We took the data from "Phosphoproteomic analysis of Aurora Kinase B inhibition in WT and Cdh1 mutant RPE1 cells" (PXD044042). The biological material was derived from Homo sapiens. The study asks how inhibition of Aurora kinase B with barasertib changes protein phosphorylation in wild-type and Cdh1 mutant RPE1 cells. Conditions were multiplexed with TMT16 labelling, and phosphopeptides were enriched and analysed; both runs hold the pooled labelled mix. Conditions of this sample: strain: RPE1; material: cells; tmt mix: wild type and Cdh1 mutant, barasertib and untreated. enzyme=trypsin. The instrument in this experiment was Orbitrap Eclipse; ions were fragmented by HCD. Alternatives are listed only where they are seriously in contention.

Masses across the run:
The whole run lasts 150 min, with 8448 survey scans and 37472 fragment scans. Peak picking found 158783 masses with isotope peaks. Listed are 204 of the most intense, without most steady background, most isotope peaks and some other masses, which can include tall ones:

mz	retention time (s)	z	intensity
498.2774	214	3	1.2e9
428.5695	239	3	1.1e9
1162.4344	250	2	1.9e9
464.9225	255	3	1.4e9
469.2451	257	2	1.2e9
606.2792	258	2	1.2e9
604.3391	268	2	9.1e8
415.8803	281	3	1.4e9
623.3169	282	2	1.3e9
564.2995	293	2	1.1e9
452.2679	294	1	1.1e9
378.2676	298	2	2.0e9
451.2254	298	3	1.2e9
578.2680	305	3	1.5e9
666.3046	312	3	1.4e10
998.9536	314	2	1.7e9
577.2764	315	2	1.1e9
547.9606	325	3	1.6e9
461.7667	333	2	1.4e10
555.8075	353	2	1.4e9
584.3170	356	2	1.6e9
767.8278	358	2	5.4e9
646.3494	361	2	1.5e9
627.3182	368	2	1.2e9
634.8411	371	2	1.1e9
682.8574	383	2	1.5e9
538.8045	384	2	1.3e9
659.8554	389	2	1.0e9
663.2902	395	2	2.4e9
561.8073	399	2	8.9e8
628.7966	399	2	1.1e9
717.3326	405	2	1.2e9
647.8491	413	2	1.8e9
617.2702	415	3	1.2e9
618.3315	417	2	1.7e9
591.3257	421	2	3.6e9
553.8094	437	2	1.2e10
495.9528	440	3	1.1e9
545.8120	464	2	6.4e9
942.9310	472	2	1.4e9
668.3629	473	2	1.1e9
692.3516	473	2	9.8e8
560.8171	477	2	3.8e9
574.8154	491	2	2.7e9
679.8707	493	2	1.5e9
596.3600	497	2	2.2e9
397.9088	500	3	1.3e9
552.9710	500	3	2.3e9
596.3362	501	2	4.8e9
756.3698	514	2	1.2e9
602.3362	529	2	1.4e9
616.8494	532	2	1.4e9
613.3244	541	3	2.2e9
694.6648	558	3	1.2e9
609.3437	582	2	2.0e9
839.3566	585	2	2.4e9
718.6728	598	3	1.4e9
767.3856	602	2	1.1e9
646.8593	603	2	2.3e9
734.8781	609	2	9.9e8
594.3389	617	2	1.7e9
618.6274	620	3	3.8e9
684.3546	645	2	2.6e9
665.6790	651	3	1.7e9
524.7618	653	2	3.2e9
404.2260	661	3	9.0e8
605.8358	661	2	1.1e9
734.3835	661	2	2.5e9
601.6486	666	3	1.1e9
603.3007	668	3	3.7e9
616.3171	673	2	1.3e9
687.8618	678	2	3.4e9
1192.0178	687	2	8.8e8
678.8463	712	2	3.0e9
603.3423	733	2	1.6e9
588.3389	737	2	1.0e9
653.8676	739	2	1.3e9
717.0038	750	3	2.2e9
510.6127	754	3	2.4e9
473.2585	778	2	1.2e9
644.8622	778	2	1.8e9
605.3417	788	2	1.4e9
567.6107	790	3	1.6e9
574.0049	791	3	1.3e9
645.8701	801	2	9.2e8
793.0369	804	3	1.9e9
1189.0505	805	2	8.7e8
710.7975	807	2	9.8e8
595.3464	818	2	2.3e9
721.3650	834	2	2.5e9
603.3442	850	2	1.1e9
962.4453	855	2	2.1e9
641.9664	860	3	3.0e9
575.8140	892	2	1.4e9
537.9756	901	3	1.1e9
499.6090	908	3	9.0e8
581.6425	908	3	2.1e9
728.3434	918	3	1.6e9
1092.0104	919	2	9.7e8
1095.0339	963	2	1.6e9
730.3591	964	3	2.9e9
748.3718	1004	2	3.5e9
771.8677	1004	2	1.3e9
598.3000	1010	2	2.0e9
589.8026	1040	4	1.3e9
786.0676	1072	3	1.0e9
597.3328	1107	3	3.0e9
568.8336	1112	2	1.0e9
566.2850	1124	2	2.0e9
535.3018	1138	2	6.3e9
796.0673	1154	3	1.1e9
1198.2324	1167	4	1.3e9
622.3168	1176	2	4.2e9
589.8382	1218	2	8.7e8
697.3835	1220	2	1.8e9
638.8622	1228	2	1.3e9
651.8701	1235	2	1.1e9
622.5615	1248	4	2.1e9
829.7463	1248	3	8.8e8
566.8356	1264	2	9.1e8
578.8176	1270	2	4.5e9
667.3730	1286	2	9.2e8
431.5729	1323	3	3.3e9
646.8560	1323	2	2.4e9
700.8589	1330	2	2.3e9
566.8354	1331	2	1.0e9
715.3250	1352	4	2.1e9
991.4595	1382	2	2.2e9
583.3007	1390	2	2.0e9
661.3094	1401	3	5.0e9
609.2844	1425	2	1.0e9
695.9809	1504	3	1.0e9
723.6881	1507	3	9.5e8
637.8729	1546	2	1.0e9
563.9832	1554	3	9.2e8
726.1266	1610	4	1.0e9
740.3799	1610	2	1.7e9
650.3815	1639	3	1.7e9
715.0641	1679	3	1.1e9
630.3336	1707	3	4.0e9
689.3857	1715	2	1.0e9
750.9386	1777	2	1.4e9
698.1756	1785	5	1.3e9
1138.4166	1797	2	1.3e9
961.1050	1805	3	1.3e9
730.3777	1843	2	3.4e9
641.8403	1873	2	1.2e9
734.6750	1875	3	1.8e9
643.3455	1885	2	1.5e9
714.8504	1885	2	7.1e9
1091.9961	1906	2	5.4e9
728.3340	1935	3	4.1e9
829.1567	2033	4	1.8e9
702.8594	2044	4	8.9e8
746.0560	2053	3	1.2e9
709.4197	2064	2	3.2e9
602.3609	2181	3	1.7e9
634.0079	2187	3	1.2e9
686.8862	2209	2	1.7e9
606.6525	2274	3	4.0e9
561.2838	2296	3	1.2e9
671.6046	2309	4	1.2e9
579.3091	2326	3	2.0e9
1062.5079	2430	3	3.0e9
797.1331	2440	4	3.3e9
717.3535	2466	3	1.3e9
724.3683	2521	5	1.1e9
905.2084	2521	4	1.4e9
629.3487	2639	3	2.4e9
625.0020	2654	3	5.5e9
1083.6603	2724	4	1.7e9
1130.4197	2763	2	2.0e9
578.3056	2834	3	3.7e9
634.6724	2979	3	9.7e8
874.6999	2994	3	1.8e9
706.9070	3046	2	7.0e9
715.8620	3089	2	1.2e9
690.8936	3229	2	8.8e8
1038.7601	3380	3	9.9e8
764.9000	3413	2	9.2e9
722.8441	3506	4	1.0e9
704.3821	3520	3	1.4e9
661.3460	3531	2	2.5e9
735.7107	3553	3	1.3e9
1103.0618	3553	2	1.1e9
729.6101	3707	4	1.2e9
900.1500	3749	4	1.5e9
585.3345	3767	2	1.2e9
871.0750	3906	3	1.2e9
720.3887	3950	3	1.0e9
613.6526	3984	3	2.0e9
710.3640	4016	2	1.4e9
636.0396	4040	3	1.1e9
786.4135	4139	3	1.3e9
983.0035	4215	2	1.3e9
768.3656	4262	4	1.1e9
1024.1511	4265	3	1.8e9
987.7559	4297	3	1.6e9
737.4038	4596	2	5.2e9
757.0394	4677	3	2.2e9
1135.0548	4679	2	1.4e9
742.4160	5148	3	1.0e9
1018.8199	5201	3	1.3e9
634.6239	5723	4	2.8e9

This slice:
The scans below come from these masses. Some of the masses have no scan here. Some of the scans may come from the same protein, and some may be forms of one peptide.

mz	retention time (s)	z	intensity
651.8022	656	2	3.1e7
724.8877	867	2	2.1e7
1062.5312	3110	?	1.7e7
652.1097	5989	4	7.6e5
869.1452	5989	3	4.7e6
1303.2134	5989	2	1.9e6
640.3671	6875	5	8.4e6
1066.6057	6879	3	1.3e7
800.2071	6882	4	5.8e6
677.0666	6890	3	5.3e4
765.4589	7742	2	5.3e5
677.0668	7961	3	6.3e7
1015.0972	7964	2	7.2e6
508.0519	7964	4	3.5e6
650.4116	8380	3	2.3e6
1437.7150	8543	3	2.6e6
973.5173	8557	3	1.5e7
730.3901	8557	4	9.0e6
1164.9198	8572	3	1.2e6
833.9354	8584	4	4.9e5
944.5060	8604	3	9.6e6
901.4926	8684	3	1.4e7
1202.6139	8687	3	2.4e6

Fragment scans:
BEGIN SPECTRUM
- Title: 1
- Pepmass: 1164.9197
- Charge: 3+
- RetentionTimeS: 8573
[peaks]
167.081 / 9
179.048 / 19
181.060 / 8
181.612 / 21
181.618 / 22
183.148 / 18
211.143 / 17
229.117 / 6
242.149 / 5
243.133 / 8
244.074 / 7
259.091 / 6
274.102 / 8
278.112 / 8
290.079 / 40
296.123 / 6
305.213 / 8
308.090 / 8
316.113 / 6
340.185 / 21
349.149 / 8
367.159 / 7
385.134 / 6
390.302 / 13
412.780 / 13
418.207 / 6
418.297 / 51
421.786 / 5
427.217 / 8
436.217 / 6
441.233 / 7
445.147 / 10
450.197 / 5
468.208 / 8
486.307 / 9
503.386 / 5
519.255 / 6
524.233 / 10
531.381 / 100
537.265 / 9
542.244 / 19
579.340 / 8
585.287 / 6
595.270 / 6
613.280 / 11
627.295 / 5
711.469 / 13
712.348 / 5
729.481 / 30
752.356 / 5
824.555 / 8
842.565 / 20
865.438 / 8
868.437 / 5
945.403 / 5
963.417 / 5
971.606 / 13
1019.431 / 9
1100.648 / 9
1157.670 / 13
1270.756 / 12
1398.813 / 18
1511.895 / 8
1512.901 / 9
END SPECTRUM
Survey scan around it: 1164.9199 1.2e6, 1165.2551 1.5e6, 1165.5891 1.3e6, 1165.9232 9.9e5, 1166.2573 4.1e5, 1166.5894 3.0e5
Candidate sequences:
1. (+304.21)-IIPTLEEGLQLPS(+79.97)PTATSQLPLESDAVEC(+57.02), probability 0.60
2. (+304.21)-IIPTLEEGLQLPSPTATS(+79.97)QLPLESDAVEC(+57.02), probability 0.10
3. (+304.21)-IIPTLEEGLQLPSPTAT(+79.97)SQLPLESDAVEC(+57.02), probability 0.05
4. (+304.21)-IIPTLEEGLQLPSPT(+79.97)ATSQLPLESDAVEC(+57.02), probability 0.05
Source protein: Heterogeneous nuclear ribonucleoprotein K (HNRNPK, P61978)
Fragment assignments for the first candidate: 179.048 is y1 +C(+57.02), 308.090 is y2 +E, 1019.431 is y9, 418.297 is b1 +(+304.21)-I, 531.381 is b2 +I, 729.481 is b4 +PT, 842.565 is b5 +L, 971.606 is b6 +E, 1100.648 is b7 +E, 1157.670 is b8 +G, 1270.756 is b9 +L, 1398.813 is b10 +Q, 1511.895 is b11 +L, 290.079 is y2-H2O, 711.469 is b4-H2O, 824.555 is b5-H2O, 390.302 is a1, 503.386 is a2, 183.148 is int IP-CO, 211.143 is int IP, 229.117 is int VE, 242.149 is int LQ, 243.133 is int LE, 259.091 is int EE, 274.102 is int SDA, 316.113 is int EEG, 340.185 is int PLE, 427.217 is int PLES, 441.233 is int PTLE, 542.244 is int PLESD, 613.280 is int PLESDA, 627.295 is int PTLEEG, 305.213 is whole tag, 1512.901 is b11+i

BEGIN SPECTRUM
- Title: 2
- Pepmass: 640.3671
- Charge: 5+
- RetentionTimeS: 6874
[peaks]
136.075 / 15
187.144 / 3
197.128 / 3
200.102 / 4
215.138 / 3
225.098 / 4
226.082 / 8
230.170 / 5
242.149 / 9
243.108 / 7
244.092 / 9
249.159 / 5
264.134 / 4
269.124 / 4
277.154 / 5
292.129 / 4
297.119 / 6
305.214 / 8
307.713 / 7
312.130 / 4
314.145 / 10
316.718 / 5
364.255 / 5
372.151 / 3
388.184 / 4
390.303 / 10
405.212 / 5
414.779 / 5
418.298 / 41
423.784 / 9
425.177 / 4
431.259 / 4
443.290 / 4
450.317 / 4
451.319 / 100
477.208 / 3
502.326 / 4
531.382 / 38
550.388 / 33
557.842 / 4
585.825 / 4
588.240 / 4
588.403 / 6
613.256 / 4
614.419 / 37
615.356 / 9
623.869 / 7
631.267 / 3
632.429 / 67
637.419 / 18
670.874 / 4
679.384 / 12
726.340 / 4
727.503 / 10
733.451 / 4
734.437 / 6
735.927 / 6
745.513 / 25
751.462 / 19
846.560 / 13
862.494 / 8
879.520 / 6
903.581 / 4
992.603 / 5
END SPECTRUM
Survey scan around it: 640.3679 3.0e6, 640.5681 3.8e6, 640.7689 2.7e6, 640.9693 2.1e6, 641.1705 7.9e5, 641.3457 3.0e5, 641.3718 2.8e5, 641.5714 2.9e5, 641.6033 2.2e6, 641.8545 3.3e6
Candidate sequences:
1. (+304.21)-IITITGTQDQIQNAQYLLQNSVK(+304.21), probability 0.99
Source protein: Heterogeneous nuclear ribonucleoprotein K (HNRNPK, P61978)
Fragment assignments: 451.319 is y1 +K(+304.21), 550.388 is y2 +V, 637.419 is y3 +S, 751.462 is y4 +N, 879.520 is y5 +Q, 992.603 is y6 +L, 418.298 is b1 +(+304.21)-I, 531.382 is b2 +I, 632.429 is b3 +T, 745.513 is b4 +I, 846.560 is b5 +T, 903.581 is b6 +G, 733.451 is y4-H2O, 862.494 is y5-NH3, 431.259 is y5-H2O²⁺, 614.419 is b3-H2O, 727.503 is b4-H2O, 390.303 is a1, 187.144 is int IT-CO, 197.128 is int IT-H2O, 200.102 is int AQ, 215.138 is int IT, 242.149 is int QI, 243.108 is int QN, 244.092 is int QD, 249.159 is int YL-CO, 264.134 is int QY-CO, 277.154 is int YL, 292.129 is int QY, 314.145 is int QNA, 372.151 is int QDQ, 388.184 is int TGTQ, 405.212 is int QYL, 477.208 is int NAQY, 136.075 is Y immonium, 305.214 is whole tag

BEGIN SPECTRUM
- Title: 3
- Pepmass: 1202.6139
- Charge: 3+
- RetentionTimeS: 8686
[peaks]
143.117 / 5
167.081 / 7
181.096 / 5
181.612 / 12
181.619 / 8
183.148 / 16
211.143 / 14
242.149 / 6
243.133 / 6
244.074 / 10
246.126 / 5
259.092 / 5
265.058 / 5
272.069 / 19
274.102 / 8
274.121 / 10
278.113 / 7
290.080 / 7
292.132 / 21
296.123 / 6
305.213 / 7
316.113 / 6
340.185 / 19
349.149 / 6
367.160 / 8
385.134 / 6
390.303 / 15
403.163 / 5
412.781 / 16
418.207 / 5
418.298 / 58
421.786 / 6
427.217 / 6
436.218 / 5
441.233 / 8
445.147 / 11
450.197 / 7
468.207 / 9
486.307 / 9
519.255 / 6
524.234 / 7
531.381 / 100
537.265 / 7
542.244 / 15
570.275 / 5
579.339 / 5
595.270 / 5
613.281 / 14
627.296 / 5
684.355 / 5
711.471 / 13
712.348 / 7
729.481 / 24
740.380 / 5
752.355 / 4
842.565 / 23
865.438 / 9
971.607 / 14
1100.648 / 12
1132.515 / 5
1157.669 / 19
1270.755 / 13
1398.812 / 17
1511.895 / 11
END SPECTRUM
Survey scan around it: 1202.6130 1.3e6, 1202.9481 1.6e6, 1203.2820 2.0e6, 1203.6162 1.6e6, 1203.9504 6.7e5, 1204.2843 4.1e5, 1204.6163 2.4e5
Candidate sequences:
1. (+304.21)-IIPTLEEGLQLPS(+79.97)PTATSQLPLESDAVEC(+57.02)L, probability 0.55
2. (+304.21)-IIPTLEEGLQLPSPTATS(+79.97)QLPLESDAVEC(+57.02)L, probability 0.15
3. (+304.21)-IIPTLEEGLQLPSPTAT(+79.97)SQLPLESDAVEC(+57.02)L, probability 0.10
4. (+304.21)-IIPTLEEGLQLPSPT(+79.97)ATSQLPLESDAVEC(+57.02)L, probability 0.10
Source protein: Heterogeneous nuclear ribonucleoprotein K (HNRNPK, P61978)
Fragment assignments for the first candidate: 292.132 is y2 +C(+57.02)L, 1132.515 is y10, 418.298 is b1 +(+304.21)-I, 531.381 is b2 +I, 729.481 is b4 +PT, 842.565 is b5 +L, 971.607 is b6 +E, 1100.648 is b7 +E, 1157.669 is b8 +G, 1270.755 is b9 +L, 1398.812 is b10 +Q, 1511.895 is b11 +L, 274.121 is y2-H2O, 403.163 is y3-H2O, 711.471 is b4-H2O, 390.303 is a1, 183.148 is int IP-CO, 211.143 is int IP, 242.149 is int LQ, 243.133 is int LE, 259.092 is int EE, 265.058 is int PS(+79.97), 272.069 is int EC(+57.02)-H2O, 274.102 is int SDA, 290.080 is int EC(+57.02), 316.113 is int EEG, 340.185 is int PLE, 427.217 is int PLES, 441.233 is int PTLE, 542.244 is int PLESD, 570.275 is int PTLEE, 613.281 is int PLESDA, 627.296 is int PTLEEG, 305.213 is whole tag

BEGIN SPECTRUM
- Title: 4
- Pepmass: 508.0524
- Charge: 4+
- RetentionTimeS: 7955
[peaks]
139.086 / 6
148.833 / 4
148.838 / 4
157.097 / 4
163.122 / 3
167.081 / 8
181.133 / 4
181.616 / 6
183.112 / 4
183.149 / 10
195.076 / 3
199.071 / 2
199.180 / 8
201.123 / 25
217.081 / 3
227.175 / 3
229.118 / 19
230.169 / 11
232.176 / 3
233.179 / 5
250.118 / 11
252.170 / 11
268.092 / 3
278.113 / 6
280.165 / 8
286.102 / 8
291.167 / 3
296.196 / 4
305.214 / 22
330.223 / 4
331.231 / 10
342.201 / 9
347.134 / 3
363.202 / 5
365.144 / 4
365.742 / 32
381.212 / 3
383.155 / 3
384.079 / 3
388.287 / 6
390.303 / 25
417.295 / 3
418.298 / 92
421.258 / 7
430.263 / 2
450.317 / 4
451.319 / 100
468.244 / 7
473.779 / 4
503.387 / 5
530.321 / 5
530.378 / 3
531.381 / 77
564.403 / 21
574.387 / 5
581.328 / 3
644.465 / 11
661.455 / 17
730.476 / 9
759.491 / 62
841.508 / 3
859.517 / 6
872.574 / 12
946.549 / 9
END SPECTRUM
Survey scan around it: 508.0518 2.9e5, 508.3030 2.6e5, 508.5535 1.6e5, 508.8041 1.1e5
Candidate sequences:
1. (+304.21)-IILDLISES(+79.97)PIK(+304.21), probability 0.99
Source protein: Heterogeneous nuclear ribonucleoprotein K (HNRNPK, P61978)
Fragment assignments: 451.319 is y1 +K(+304.21), 564.403 is y2 +I, 661.455 is y3 +P, 331.231 is y3²⁺, 418.298 is b1 +(+304.21)-I, 531.381 is b2 +I, 644.465 is b3 +L, 759.491 is b4 +D, 872.574 is b5 +L, 730.476 is y4-H3PO4, 365.742 is y4-H3PO4²⁺, 859.517 is y5-H3PO4, 430.263 is y5-H3PO4²⁺, 946.549 is y6-H3PO4, 473.779 is y6-H3PO4²⁺, 530.321 is y7-H3PO4²⁺, 390.303 is a1, 503.387 is a2, 183.112 is int IS-H2O, 199.071 is int SE-H2O, 199.180 is int IL-CO, 201.123 is int IS, 217.081 is int SE, 227.175 is int IL, 229.118 is int LD, 342.201 is int ILD, 384.079 is int SES(+79.97), 305.214 is whole tag

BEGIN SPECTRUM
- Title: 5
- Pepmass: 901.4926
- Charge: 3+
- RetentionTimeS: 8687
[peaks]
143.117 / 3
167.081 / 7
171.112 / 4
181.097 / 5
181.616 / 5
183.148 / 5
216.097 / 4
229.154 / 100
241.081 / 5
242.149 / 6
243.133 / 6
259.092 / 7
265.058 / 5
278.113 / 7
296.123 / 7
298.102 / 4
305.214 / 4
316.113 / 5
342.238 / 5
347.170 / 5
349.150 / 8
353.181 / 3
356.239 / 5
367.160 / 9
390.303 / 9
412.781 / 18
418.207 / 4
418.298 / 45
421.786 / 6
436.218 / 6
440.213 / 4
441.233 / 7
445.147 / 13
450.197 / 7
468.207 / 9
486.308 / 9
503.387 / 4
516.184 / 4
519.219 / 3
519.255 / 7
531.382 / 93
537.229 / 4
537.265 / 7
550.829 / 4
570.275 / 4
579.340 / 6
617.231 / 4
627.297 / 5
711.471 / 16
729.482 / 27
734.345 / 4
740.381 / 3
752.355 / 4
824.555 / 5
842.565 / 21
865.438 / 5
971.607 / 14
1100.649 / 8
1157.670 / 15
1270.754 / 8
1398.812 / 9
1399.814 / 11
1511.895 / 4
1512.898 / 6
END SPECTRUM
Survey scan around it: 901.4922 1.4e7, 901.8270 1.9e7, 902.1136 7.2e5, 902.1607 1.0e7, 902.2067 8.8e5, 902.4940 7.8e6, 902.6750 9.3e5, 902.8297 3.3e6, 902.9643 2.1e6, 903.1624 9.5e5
Candidate sequences:
1. (+304.21)-IIPTLEEGLQLPS(+79.97)PTATSQLPL, probability 0.70
2. (+304.21)-IIPTLEEGLQLPSPTATS(+79.97)QLPL, probability 0.10
3. (+304.21)-IIPTLEEGLQLPSPTAT(+79.97)SQLPL, probability 0.10
4. (+304.21)-IIPTLEEGLQLPSPT(+79.97)ATSQLPL, probability 0.05
Source protein: Heterogeneous nuclear ribonucleoprotein K (HNRNPK, P61978)
Fragment assignments for the first candidate: 229.154 is y2 +PL, 342.238 is y3 +L, 418.298 is b1 +(+304.21)-I, 531.382 is b2 +I, 729.482 is b4 +PT, 842.565 is b5 +L, 971.607 is b6 +E, 1100.649 is b7 +E, 1157.670 is b8 +G, 1270.754 is b9 +L, 1398.812 is b10 +Q, 1511.895 is b11 +L, 711.471 is b4-H2O, 824.555 is b5-H2O, 390.303 is a1, 503.387 is a2, 143.117 is int GL-CO, 171.112 is int GL, 216.097 is int SQ, 241.081 is int EE-H2O, 242.149 is int LQ, 243.133 is int LE, 259.092 is int EE, 265.058 is int PS(+79.97), 298.102 is int EEG-H2O, 316.113 is int EEG, 441.233 is int PTLE, 570.275 is int PTLEE, 627.297 is int PTLEEG, 305.214 is whole tag, 1399.814 is b10+i, 1512.898 is b11+i

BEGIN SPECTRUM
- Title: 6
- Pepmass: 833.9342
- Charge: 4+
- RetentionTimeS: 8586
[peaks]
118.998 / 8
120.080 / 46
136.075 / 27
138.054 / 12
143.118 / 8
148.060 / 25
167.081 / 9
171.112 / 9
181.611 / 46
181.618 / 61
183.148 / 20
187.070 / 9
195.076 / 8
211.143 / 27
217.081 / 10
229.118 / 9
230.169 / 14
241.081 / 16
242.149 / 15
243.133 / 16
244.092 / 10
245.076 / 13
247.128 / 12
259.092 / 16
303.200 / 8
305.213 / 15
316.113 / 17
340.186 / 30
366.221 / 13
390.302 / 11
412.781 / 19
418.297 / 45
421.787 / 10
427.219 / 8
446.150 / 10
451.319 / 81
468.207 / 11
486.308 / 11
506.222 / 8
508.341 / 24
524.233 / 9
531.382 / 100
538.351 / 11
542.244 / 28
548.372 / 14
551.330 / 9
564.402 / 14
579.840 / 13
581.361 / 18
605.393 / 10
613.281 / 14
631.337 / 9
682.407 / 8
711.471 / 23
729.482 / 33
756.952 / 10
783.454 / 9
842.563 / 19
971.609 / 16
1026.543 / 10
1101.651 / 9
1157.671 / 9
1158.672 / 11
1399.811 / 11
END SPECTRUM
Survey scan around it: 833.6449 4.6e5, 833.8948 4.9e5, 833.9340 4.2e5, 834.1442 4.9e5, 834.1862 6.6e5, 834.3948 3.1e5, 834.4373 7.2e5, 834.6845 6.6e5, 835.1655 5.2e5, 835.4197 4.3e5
Candidate sequences:
1. (+304.21)-IIPTLEEGLQLPS(+79.97)PTATSQLPLESDAVE, probability 0.45
2. (+304.21)-IIPTLEEGLQLPSPTATSQLPLES(+79.97)DAVE, probability 0.20
3. (+304.21)-IIPTLEEGLQLPSPTATS(+79.97)QLPLESDAVE, probability 0.10
4. (+304.21)-IIPTLEEGLQLPSPTAT(+79.97)SQLPLESDAVE, probability 0.05
Source protein: Heterogeneous nuclear ribonucleoprotein K (HNRNPK, P61978)
Fragment assignments for the first candidate: 148.060 is y1 +E, 247.128 is y2 +V, 418.297 is b1 +(+304.21)-I, 531.382 is b2 +I, 729.482 is b4 +PT, 842.563 is b5 +L, 971.609 is b6 +E, 1157.671 is b8 +EG, 229.118 is y2-H2O, 711.471 is b4-H2O, 390.302 is a1, 316.113 is int EEG, 340.186 is int PLE, 427.219 is int PLES, 542.244 is int PLESD, 613.281 is int PLESDA, 305.213 is whole tag, 1158.672 is b8+i

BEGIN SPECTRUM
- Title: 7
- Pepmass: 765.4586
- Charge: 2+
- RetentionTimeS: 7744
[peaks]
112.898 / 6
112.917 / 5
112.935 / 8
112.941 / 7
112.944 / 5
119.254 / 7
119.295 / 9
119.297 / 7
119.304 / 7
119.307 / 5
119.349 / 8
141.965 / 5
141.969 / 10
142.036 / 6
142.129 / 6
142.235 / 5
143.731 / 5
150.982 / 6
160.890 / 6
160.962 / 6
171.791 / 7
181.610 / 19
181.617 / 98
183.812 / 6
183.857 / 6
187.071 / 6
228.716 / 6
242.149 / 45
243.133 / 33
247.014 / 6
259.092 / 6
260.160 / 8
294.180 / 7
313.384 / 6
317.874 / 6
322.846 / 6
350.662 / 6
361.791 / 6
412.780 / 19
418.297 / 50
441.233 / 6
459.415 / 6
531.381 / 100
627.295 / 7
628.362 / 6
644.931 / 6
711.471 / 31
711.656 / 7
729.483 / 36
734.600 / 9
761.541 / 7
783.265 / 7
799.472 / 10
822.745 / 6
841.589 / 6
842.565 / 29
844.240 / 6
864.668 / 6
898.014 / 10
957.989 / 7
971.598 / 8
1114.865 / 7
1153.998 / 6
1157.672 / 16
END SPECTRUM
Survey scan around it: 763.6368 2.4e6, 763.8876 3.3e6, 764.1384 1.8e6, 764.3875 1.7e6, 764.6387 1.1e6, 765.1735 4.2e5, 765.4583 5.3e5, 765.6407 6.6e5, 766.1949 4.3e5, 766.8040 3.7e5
Candidate sequences:
1. (+304.21)-IIPTLEEGLQL, probability 0.99
Source protein: Heterogeneous nuclear ribonucleoprotein K (HNRNPK, P61978)
Fragment assignments: 260.160 is y2 +QL, 418.297 is b1 +(+304.21)-I, 531.381 is b2 +I, 729.483 is b4 +PT, 842.565 is b5 +L, 971.598 is b6 +E, 1157.672 is b8 +EG, 242.149 is y2-H2O, 243.133 is y2-NH3, 711.471 is b4-H2O, 441.233 is int PTLE, 627.295 is int PTLEEG

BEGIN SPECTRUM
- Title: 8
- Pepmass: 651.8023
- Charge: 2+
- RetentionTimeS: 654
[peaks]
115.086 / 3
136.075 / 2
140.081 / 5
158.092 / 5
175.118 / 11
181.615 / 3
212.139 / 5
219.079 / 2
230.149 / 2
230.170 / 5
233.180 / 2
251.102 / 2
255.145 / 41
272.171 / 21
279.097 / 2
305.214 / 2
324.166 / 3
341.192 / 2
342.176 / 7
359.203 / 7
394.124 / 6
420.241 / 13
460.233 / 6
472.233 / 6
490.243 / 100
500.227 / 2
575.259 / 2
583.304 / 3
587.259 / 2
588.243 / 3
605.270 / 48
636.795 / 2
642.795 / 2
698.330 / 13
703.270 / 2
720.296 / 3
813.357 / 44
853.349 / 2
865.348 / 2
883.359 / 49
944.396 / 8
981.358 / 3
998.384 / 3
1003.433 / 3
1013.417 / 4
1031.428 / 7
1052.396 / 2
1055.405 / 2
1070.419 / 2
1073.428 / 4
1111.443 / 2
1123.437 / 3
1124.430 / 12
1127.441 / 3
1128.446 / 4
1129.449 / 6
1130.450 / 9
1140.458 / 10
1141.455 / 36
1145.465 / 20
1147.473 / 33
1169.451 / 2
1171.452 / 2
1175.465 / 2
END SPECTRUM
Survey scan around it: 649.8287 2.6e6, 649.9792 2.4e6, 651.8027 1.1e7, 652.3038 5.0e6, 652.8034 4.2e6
Candidate sequences:
1. (+304.21)-DYDDMSPR, probability 0.99
Source protein: Heterogeneous nuclear ribonucleoprotein K (HNRNPK, P61978)
Fragment assignments: 175.118 is y1 +R, 272.171 is y2 +P, 359.203 is y3 +S, 490.243 is y4 +M, 605.270 is y5 +D, 720.296 is y6 +D, 883.359 is y7 +Y, 420.241 is b1 +(+304.21)-D, 583.304 is b2 +Y, 698.330 is b3 +D, 813.357 is b4 +D, 944.396 is b5 +M, 1031.428 is b6 +S, 158.092 is y1-NH3, 255.145 is y2-NH3, 341.192 is y3-H2O, 342.176 is y3-NH3, 472.233 is y4-H2O, 587.259 is y5-H2O, 588.243 is y5-NH3, 703.270 is y6-NH3, 865.348 is y7-H2O, 1013.417 is b6-H2O, 1003.433 is a6, 642.795 is parent-H2O²⁺, 219.079 is int MS, 251.102 is int YD-CO, 279.097 is int YD, 394.124 is int YDD, 136.075 is Y immonium, 305.214 is whole tag

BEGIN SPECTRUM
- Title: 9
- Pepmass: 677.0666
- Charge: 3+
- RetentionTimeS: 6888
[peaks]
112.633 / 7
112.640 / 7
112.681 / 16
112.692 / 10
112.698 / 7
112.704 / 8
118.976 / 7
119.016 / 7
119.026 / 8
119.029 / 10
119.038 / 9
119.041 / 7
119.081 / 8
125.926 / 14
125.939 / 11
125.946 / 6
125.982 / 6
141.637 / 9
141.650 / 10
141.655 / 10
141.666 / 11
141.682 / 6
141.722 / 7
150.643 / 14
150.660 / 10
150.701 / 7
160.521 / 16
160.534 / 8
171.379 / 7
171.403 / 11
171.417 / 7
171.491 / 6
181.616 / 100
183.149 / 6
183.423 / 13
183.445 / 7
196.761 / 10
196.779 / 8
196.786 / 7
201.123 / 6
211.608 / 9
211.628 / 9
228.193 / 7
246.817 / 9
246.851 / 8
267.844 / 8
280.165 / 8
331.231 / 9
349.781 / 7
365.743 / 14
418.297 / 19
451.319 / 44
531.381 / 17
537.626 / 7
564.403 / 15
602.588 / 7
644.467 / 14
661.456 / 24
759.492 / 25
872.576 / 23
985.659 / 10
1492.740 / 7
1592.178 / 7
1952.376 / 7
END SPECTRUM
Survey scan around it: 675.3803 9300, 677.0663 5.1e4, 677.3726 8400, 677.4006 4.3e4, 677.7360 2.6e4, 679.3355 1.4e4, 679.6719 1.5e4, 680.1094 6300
Same neutral mass as scan 4, in a different charge state, but 18 min earlier. Recurring here: scan 4's b2, b3, b4, b5, y1, y2, y3 and y3²⁺.
Candidate sequences:
1. (+304.21)-IILDLISES(+79.97)PIK(+304.21), probability 0.95
Source protein: Heterogeneous nuclear ribonucleoprotein K (HNRNPK, P61978)
Fragment assignments: 451.319 is y1 +K(+304.21), 564.403 is y2 +I, 661.456 is y3 +P, 331.231 is y3²⁺, 418.297 is b1 +(+304.21)-I, 531.381 is b2 +I, 644.467 is b3 +L, 759.492 is b4 +D, 872.576 is b5 +L, 985.659 is b6 +I, 365.743 is y4-H3PO4²⁺

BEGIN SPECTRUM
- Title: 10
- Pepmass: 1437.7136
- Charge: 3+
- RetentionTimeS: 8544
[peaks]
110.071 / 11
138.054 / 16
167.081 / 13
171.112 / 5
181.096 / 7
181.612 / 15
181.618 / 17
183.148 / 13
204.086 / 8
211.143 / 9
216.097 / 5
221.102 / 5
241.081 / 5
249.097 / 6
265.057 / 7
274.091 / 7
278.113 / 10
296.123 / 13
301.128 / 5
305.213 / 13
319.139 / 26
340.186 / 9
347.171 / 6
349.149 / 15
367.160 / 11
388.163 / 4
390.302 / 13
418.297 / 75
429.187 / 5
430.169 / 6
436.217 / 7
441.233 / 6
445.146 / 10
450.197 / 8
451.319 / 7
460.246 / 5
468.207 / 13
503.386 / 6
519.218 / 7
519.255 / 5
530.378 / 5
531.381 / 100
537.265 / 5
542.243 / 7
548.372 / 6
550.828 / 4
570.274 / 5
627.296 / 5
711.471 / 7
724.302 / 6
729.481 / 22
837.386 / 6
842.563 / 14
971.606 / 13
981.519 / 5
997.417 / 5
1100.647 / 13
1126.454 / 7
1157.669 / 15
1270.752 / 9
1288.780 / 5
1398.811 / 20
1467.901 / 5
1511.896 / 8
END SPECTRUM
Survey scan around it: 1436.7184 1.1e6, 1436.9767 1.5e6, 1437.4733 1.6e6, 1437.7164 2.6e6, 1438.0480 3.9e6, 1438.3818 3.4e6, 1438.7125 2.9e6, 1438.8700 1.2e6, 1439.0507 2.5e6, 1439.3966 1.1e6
Candidate sequences:
1. (+304.21)-IIPTLEEGLQLPS(+79.97)PTATSQLPLESDAVEC(+57.02)LNYQHY, probability 0.45
2. (+304.21)-IIPTLEEGLQLPSPTATSQLPLES(+79.97)DAVEC(+57.02)LNYQHY, probability 0.25
3. (+304.21)-IIPTLEEGLQLPSPTATS(+79.97)QLPLESDAVEC(+57.02)LNYQHY, probability 0.10
4. (+304.21)-IIPTLEEGLQLPSPT(+79.97)ATSQLPLESDAVEC(+57.02)LNYQHY, probability 0.05
Source protein: Heterogeneous nuclear ribonucleoprotein K (HNRNPK, P61978)
Fragment assignments for the first candidate: 319.139 is y2 +HY, 724.302 is y5 +NYQ, 837.386 is y6 +L, 997.417 is y7 +C(+57.02), 1126.454 is y8 +E, 418.297 is b1 +(+304.21)-I, 531.381 is b2 +I, 729.481 is b4 +PT, 842.563 is b5 +L, 971.606 is b6 +E, 1100.647 is b7 +E, 1157.669 is b8 +G, 1270.752 is b9 +L, 1398.811 is b10 +Q, 1511.896 is b11 +L, 301.128 is y2-H2O, 429.187 is y3-H2O, 430.169 is y3-NH3, 711.471 is b4-H2O, 390.302 is a1, 503.386 is a2, 171.112 is int GL, 183.148 is int IP-CO, 211.143 is int IP, 216.097 is int SQ, 265.057 is int PS(+79.97), 278.113 is int NY, 340.186 is int PLE, 388.163 is int C(+57.02)LN, 441.233 is int PTLE, 519.255 is int LNYQ, 542.243 is int PLESD, 570.274 is int PTLEE, 627.296 is int PTLEEG, 110.071 is H immonium, 305.213 is whole tag

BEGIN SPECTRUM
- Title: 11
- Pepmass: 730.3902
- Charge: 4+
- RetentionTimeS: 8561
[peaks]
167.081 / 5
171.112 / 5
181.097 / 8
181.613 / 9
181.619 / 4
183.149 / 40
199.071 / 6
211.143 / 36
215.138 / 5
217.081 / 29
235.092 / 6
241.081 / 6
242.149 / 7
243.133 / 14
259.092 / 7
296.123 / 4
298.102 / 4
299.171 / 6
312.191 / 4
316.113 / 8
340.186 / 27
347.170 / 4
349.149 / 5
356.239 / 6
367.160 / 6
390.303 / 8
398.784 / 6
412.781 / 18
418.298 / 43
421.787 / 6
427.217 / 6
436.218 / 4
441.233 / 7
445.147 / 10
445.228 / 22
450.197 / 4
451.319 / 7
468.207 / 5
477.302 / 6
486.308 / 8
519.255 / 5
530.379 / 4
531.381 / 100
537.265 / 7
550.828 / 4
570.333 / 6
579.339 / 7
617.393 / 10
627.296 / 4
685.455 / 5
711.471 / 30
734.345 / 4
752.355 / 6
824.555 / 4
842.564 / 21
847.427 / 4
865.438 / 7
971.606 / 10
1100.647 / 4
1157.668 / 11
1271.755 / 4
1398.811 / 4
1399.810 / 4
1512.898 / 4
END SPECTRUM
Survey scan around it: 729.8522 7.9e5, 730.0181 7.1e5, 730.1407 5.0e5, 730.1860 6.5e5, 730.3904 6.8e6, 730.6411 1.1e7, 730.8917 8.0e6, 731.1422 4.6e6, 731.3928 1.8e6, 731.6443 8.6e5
Against scan 7, this peptide measures about 1388.63 Da heavier. The peaks in common include scan 7's b1, b2, b5, b6 and b8.
Candidate sequences:
1. (+304.21)-IIPTLEEGLQLPS(+79.97)PTATSQLPLES, probability 0.50
2. (+304.21)-IIPTLEEGLQLPSPTATS(+79.97)QLPLES, probability 0.20
3. (+304.21)-IIPTLEEGLQLPSPTAT(+79.97)SQLPLES, probability 0.10
4. (+304.21)-IIPTLEEGLQLPSPT(+79.97)ATSQLPLES, probability 0.10
Source protein: Heterogeneous nuclear ribonucleoprotein K (HNRNPK, P61978)
Fragment assignments for the first candidate: 235.092 is y2 +ES, 445.228 is y4 +PL, 418.298 is b1 +(+304.21)-I, 531.381 is b2 +I, 842.564 is b5 +PTL, 971.606 is b6 +E, 1100.647 is b7 +E, 1157.668 is b8 +G, 1398.811 is b10 +LQ, 217.081 is y2-H2O, 427.217 is y4-H2O, 711.471 is b4-H2O, 824.555 is b5-H2O, 390.303 is a1, 171.112 is int GL, 183.149 is int IP-CO, 211.143 is int IP, 215.138 is int TL, 241.081 is int EE-H2O, 242.149 is int LQ, 243.133 is int LE, 259.092 is int EE, 298.102 is int EEG-H2O, 299.171 is int GLQ, 312.191 is int IPT, 316.113 is int EEG, 340.186 is int PLE, 441.233 is int PTLE, 627.296 is int PTLEEG, 1399.810 is b10+i

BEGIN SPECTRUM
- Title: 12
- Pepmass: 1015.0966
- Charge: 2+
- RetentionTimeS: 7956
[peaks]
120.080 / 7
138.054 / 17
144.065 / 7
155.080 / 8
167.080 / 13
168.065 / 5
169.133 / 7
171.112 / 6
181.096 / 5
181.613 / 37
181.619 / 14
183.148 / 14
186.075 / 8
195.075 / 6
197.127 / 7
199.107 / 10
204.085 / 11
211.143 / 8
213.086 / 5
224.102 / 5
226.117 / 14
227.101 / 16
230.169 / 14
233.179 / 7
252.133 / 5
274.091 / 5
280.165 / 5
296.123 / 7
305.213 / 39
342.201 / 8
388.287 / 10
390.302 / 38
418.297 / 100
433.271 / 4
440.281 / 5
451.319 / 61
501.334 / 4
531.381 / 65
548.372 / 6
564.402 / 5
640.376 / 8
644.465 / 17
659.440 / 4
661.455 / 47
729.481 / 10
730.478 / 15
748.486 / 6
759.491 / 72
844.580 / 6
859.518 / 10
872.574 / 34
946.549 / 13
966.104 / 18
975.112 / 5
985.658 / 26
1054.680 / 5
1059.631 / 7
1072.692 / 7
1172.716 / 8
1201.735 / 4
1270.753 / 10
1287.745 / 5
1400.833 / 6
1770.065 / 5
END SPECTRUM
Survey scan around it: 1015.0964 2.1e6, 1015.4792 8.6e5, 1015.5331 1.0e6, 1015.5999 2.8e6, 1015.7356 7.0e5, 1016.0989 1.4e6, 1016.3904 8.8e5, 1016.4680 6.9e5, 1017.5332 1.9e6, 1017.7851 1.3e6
The same neutral mass as scan 9, at another charge, but 18 min later. The peaks in common include that scan's b2, b3, b4, b5, b6, y1, y2 and y3.
Candidate sequences:
1. (+304.21)-IILDLISES(+79.97)PIK(+304.21), probability 0.99
Source protein: Heterogeneous nuclear ribonucleoprotein K (HNRNPK, P61978)
Fragment assignments: 451.319 is y1 +K(+304.21), 564.402 is y2 +I, 661.455 is y3 +P, 418.297 is b1 +(+304.21)-I, 531.381 is b2 +I, 644.465 is b3 +L, 759.491 is b4 +D, 872.574 is b5 +L, 985.658 is b6 +I, 1072.692 is b7 +S, 1201.735 is b8 +E, 730.478 is y4-H3PO4, 859.518 is y5-H3PO4, 946.549 is y6-H3PO4, 1059.631 is y7-H3PO4, 1172.716 is y8-H3PO4, 1287.745 is y9-H3PO4, 1400.833 is y10-H3PO4, 1054.680 is b7-H2O, 1270.753 is b9-H3PO4, 390.302 is a1, 844.580 is a5, 966.104 is parent-H3PO4²⁺, 183.148 is int PI-CO, 211.143 is int PI, 342.201 is int ILD, 305.213 is whole tag

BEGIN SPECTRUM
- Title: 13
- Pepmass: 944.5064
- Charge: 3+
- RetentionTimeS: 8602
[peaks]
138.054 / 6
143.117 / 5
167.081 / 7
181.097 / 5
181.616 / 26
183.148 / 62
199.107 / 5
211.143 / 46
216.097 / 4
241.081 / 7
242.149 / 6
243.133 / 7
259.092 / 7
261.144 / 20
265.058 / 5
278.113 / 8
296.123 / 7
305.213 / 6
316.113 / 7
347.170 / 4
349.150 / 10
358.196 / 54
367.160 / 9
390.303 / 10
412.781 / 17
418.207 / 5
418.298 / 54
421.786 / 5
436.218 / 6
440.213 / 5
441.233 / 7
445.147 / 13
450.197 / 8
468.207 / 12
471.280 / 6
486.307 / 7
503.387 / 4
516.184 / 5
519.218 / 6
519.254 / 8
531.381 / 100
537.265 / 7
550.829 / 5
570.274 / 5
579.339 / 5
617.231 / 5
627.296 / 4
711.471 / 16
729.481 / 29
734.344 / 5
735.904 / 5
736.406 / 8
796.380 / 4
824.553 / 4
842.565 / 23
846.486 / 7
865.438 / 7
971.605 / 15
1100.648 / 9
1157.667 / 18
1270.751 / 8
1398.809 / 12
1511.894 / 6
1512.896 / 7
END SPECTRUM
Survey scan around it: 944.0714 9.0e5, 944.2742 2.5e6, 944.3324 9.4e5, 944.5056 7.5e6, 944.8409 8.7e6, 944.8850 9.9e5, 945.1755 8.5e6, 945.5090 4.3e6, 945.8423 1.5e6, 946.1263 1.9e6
Against scan 7, this peptide measures about 1301.59 Da heavier. Shared peaks include that scan's b1, b2, b4, b5, b6 and b8.
Candidate sequences:
1. (+304.21)-IIPTLEEGLQLPS(+79.97)PTATSQLPLE, probability 0.70
2. (+304.21)-IIPTLEEGLQLPSPTATS(+79.97)QLPLE, probability 0.10
3. (+304.21)-IIPTLEEGLQLPSPTAT(+79.97)SQLPLE, probability 0.10
4. (+304.21)-IIPTLEEGLQLPSPT(+79.97)ATSQLPLE, probability 0.10
Source protein: Heterogeneous nuclear ribonucleoprotein K (HNRNPK, P61978)
Fragment assignments for the first candidate: 261.144 is y2 +LE, 358.196 is y3 +P, 471.280 is y4 +L, 418.298 is b1 +(+304.21)-I, 531.381 is b2 +I, 729.481 is b4 +PT, 842.565 is b5 +L, 971.605 is b6 +E, 1100.648 is b7 +E, 1157.667 is b8 +G, 1270.751 is b9 +L, 1398.809 is b10 +Q, 1511.894 is b11 +L, 243.133 is y2-H2O, 711.471 is b4-H2O, 824.553 is b5-H2O, 390.303 is a1, 503.387 is a2, 181.097 is int PT-H2O, 183.148 is int IP-CO, 199.107 is int PT, 211.143 is int IP, 216.097 is int SQ, 241.081 is int EE-H2O, 242.149 is int LQ, 259.092 is int EE, 265.058 is int PS(+79.97), 316.113 is int EEG, 441.233 is int PTLE, 570.274 is int PTLEE, 627.296 is int PTLEEG, 305.213 is whole tag, 1512.896 is b11+i

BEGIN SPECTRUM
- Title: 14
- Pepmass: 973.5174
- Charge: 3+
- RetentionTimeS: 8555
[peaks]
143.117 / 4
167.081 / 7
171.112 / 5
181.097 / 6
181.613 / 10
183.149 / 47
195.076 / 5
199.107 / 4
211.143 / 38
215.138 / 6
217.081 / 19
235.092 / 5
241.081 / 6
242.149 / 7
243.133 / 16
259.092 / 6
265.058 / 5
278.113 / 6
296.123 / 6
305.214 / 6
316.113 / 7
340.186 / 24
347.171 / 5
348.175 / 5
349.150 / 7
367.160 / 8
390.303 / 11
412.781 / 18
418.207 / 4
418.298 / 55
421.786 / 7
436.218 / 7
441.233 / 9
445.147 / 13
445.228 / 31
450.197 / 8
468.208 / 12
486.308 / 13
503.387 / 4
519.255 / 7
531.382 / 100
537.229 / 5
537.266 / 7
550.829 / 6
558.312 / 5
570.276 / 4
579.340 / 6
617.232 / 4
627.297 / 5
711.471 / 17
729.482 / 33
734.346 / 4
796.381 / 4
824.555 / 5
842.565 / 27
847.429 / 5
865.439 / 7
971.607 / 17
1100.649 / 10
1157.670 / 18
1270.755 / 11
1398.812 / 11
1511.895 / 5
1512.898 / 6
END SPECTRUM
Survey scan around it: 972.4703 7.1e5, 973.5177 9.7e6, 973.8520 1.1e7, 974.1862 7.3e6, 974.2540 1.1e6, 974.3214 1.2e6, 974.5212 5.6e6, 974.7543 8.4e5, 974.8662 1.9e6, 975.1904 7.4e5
Relative to scan 7, this peptide measures about 1388.63 Da heavier. The peaks in common include that scan's b1, b2, b4, b5, b6 and b8.
Candidate sequences:
1. (+304.21)-IIPTLEEGLQLPS(+79.97)PTATSQLPLES, probability 0.70
2. (+304.21)-IIPTLEEGLQLPSPTATS(+79.97)QLPLES, probability 0.10
3. (+304.21)-IIPTLEEGLQLPSPTAT(+79.97)SQLPLES, probability 0.10
4. (+304.21)-IIPTLEEGLQLPSPT(+79.97)ATSQLPLES, probability 0.05
Source protein: Heterogeneous nuclear ribonucleoprotein K (HNRNPK, P61978)
Fragment assignments for the first candidate: 235.092 is y2 +ES, 348.175 is y3 +L, 445.228 is y4 +P, 558.312 is y5 +L, 418.298 is b1 +(+304.21)-I, 531.382 is b2 +I, 729.482 is b4 +PT, 842.565 is b5 +L, 971.607 is b6 +E, 1100.649 is b7 +E, 1157.670 is b8 +G, 1270.755 is b9 +L, 1398.812 is b10 +Q, 1511.895 is b11 +L, 217.081 is y2-H2O, 711.471 is b4-H2O, 824.555 is b5-H2O, 390.303 is a1, 503.387 is a2, 143.117 is int GL-CO, 171.112 is int GL, 181.097 is int PT-H2O, 183.149 is int IP-CO, 199.107 is int PT, 211.143 is int IP, 215.138 is int TL, 241.081 is int EE-H2O, 242.149 is int LQ, 243.133 is int LE, 259.092 is int EE, 265.058 is int PS(+79.97), 316.113 is int EEG, 340.186 is int PLE, 441.233 is int PTLE, 570.276 is int PTLEE, 627.297 is int PTLEEG, 305.214 is whole tag, 1512.898 is b11+i

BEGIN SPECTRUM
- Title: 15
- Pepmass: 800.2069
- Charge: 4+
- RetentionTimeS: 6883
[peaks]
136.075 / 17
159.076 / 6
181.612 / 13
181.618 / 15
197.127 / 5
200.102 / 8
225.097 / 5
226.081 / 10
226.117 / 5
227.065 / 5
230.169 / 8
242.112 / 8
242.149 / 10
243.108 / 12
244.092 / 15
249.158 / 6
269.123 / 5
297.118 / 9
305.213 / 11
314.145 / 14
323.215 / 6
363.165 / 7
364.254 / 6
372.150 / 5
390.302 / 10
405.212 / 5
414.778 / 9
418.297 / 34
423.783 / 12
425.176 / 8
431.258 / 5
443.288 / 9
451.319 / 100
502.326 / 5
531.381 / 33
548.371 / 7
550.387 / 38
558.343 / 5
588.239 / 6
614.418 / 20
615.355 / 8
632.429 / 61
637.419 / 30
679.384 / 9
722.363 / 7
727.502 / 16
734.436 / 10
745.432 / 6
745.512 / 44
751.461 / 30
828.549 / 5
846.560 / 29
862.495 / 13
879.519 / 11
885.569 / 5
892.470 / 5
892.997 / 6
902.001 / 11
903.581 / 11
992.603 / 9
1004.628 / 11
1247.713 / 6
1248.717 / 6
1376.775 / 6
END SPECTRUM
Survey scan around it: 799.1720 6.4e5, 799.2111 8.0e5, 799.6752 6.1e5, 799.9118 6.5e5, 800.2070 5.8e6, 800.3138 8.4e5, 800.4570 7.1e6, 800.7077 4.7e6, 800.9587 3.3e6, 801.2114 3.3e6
The same neutral mass as scan 2, at another charge and at about the same time. The peaks in common include that scan's b5, b6, y1, y2, y3, y4, y5 and y6.
Candidate sequences:
1. (+304.21)-IITITGTQDQIQNAQYLLQNSVK(+304.21), probability 0.99
Source protein: Heterogeneous nuclear ribonucleoprotein K (HNRNPK, P61978)
Fragment assignments: 451.319 is y1 +K(+304.21), 550.387 is y2 +V, 637.419 is y3 +S, 751.461 is y4 +N, 879.519 is y5 +Q, 992.603 is y6 +L, 418.297 is b1 +(+304.21)-I, 531.381 is b2 +I, 632.429 is b3 +T, 745.512 is b4 +I, 846.560 is b5 +T, 903.581 is b6 +G, 1004.628 is b7 +T, 1247.713 is b9 +QD, 862.495 is y5-NH3, 431.258 is y5-H2O²⁺, 614.418 is b3-H2O, 727.502 is b4-H2O, 828.549 is b5-H2O, 885.569 is b6-H2O, 390.302 is a1, 159.076 is int TG, 200.102 is int AQ, 242.149 is int QI, 243.108 is int QN, 244.092 is int QD, 314.145 is int QNA, 363.165 is int AQY, 372.150 is int QDQ, 405.212 is int QYL, 136.075 is Y immonium, 305.213 is whole tag, 1248.717 is b9+i

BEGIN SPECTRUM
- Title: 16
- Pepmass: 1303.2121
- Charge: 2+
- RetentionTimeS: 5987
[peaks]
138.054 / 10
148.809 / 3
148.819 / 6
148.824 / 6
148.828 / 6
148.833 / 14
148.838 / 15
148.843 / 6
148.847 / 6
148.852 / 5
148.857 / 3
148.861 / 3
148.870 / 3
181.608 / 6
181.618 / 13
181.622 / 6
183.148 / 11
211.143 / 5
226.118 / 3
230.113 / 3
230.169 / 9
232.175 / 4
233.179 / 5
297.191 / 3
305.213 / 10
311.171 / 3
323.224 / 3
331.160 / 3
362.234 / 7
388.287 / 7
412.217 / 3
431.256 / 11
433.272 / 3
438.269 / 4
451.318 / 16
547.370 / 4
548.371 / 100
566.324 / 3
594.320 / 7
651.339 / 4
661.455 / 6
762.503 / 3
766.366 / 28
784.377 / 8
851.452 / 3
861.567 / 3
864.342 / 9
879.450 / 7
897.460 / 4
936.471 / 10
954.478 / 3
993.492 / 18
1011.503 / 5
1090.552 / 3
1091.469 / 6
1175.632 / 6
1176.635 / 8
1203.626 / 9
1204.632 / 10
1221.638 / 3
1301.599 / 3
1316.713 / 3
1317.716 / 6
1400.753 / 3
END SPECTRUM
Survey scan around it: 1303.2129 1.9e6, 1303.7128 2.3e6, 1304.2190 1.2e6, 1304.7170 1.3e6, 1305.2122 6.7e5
Candidate sequences:
1. (+304.21)-GS(+79.97)YGDLGGPIITTQVTIPK(+304.21), probability 0.99
Source protein: Heterogeneous nuclear ribonucleoprotein K (HNRNPK, P61978)
Fragment assignments: 451.318 is y1 +K(+304.21), 548.371 is y2 +P, 661.455 is y3 +I, 762.503 is y4 +T, 861.567 is y5 +V, 362.234 is b1 +(+304.21)-G, 864.342 is b5, 1091.469 is b8 +LGG, 1301.599 is b10 +PI, 431.256 is b2-H3PO4, 594.320 is b3-H3PO4, 651.339 is b4-H3PO4, 766.366 is b5-H3PO4, 879.450 is b6-H3PO4, 936.471 is b7-H3PO4, 993.492 is b8-H3PO4, 1090.552 is b9-H3PO4, 1203.626 is b10-H3PO4, 1316.713 is b11-H3PO4, 183.148 is int PI-CO, 211.143 is int PI, 230.113 is int TQ, 331.160 is int TTQ, 305.213 is whole tag, 1204.632 is b10-H3PO4+i

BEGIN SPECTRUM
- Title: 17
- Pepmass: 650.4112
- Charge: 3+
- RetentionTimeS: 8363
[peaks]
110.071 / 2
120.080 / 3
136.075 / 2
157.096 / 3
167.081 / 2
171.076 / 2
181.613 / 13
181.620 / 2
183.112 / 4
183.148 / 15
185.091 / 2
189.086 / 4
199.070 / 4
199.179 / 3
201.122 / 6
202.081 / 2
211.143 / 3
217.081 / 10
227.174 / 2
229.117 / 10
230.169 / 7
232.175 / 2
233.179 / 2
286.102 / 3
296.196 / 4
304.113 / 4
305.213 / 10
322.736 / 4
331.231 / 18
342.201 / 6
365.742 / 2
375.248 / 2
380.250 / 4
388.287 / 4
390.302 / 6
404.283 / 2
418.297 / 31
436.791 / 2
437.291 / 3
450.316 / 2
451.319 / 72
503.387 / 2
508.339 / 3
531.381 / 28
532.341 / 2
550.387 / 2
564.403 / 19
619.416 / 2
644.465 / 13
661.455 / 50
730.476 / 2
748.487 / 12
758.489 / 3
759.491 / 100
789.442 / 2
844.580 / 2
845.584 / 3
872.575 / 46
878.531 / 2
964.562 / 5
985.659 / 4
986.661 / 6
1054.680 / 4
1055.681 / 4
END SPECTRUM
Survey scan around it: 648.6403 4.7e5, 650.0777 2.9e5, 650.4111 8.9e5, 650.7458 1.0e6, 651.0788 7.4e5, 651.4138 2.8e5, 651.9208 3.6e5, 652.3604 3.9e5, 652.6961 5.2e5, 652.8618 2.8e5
Against scan 9, this peptide measures about 79.97 Da lighter. Recurring here: that scan's b3, b4, b5, b6, y1, y2, y3 and y3²⁺.
Candidate sequences:
1. (+304.21)-IILDLISESPIK(+304.21), probability 0.99
Source protein: Heterogeneous nuclear ribonucleoprotein K (HNRNPK, P61978)
Fragment assignments: 451.319 is y1 +K(+304.21), 564.403 is y2 +I, 661.455 is y3 +P, 331.231 is y3²⁺, 748.487 is y4 +S, 964.562 is y6 +SE, 418.297 is b1 +(+304.21)-I, 531.381 is b2 +I, 644.465 is b3 +L, 759.491 is b4 +D, 872.575 is b5 +L, 985.659 is b6 +I, 730.476 is y4-H2O, 365.742 is y4-H2O²⁺, 1054.680 is b7-H2O, 390.302 is a1, 503.387 is a2, 844.580 is a5, 157.096 is int SP-CO, 167.081 is int SP-H2O, 183.112 is int IS-H2O, 183.148 is int PI-CO, 185.091 is int SP, 189.086 is int SE-CO, 199.070 is int SE-H2O, 199.179 is int IL-CO, 201.122 is int IS, 211.143 is int PI, 217.081 is int SE, 227.174 is int IL, 229.117 is int LD, 286.102 is int SES-H2O, 304.113 is int SES, 342.201 is int ILD, 305.213 is whole tag, 1055.681 is b7-H2O+i

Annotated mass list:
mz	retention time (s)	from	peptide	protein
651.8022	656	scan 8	(+304.21)-DYDDMSPR	HNRNPK
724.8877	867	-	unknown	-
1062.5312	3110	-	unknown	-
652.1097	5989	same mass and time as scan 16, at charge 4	(+304.21)-GS(+79.97)YGDLGGPIITTQVTIPK(+304.21)	HNRNPK
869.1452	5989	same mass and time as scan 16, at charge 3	(+304.21)-GS(+79.97)YGDLGGPIITTQVTIPK(+304.21)	HNRNPK
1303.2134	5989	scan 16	(+304.21)-GS(+79.97)YGDLGGPIITTQVTIPK(+304.21)	HNRNPK
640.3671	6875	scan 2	(+304.21)-IITITGTQDQIQNAQYLLQNSVK(+304.21)	HNRNPK
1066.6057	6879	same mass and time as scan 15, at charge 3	(+304.21)-IITITGTQDQIQNAQYLLQNSVK(+304.21)	HNRNPK
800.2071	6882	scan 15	(+304.21)-IITITGTQDQIQNAQYLLQNSVK(+304.21)	HNRNPK
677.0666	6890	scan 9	(+304.21)-IILDLISES(+79.97)PIK(+304.21)	HNRNPK
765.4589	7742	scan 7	(+304.21)-IIPTLEEGLQL	HNRNPK
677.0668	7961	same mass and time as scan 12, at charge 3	(+304.21)-IILDLISES(+79.97)PIK(+304.21)	HNRNPK
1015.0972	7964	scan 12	(+304.21)-IILDLISES(+79.97)PIK(+304.21)	HNRNPK
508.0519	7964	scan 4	(+304.21)-IILDLISES(+79.97)PIK(+304.21)	HNRNPK
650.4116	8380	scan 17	(+304.21)-IILDLISESPIK(+304.21)	HNRNPK
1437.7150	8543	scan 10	(+304.21)-IIPTLEEGLQLPS(+79.97)PTATSQLPLESDAVEC(+57.02)LNYQHY (site uncertain)	HNRNPK
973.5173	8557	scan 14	(+304.21)-IIPTLEEGLQLPS(+79.97)PTATSQLPLES (site uncertain)	HNRNPK
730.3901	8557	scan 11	(+304.21)-IIPTLEEGLQLPS(+79.97)PTATSQLPLES (site uncertain)	HNRNPK
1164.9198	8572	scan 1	(+304.21)-IIPTLEEGLQLPS(+79.97)PTATSQLPLESDAVEC(+57.02) (site uncertain)	HNRNPK
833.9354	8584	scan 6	(+304.21)-IIPTLEEGLQLPS(+79.97)PTATSQLPLESDAVE (site uncertain)	HNRNPK
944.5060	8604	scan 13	(+304.21)-IIPTLEEGLQLPS(+79.97)PTATSQLPLE (site uncertain)	HNRNPK
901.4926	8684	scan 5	(+304.21)-IIPTLEEGLQLPS(+79.97)PTATSQLPL (site uncertain)	HNRNPK
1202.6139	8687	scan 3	(+304.21)-IIPTLEEGLQLPS(+79.97)PTATSQLPLESDAVEC(+57.02)L (site uncertain)	HNRNPK

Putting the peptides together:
- Scans 1, 2, 3, 4, 5, 6, 7, 8, 9, 10, 11, 12, 13, 14, 15, 16 and 17: 12 peptides of Heterogeneous nuclear ribonucleoprotein K (HNRNPK, P61978). These scans cover residues 104-138, 208-219, 279-286, 378-396 and 434-456 of its 463 residues.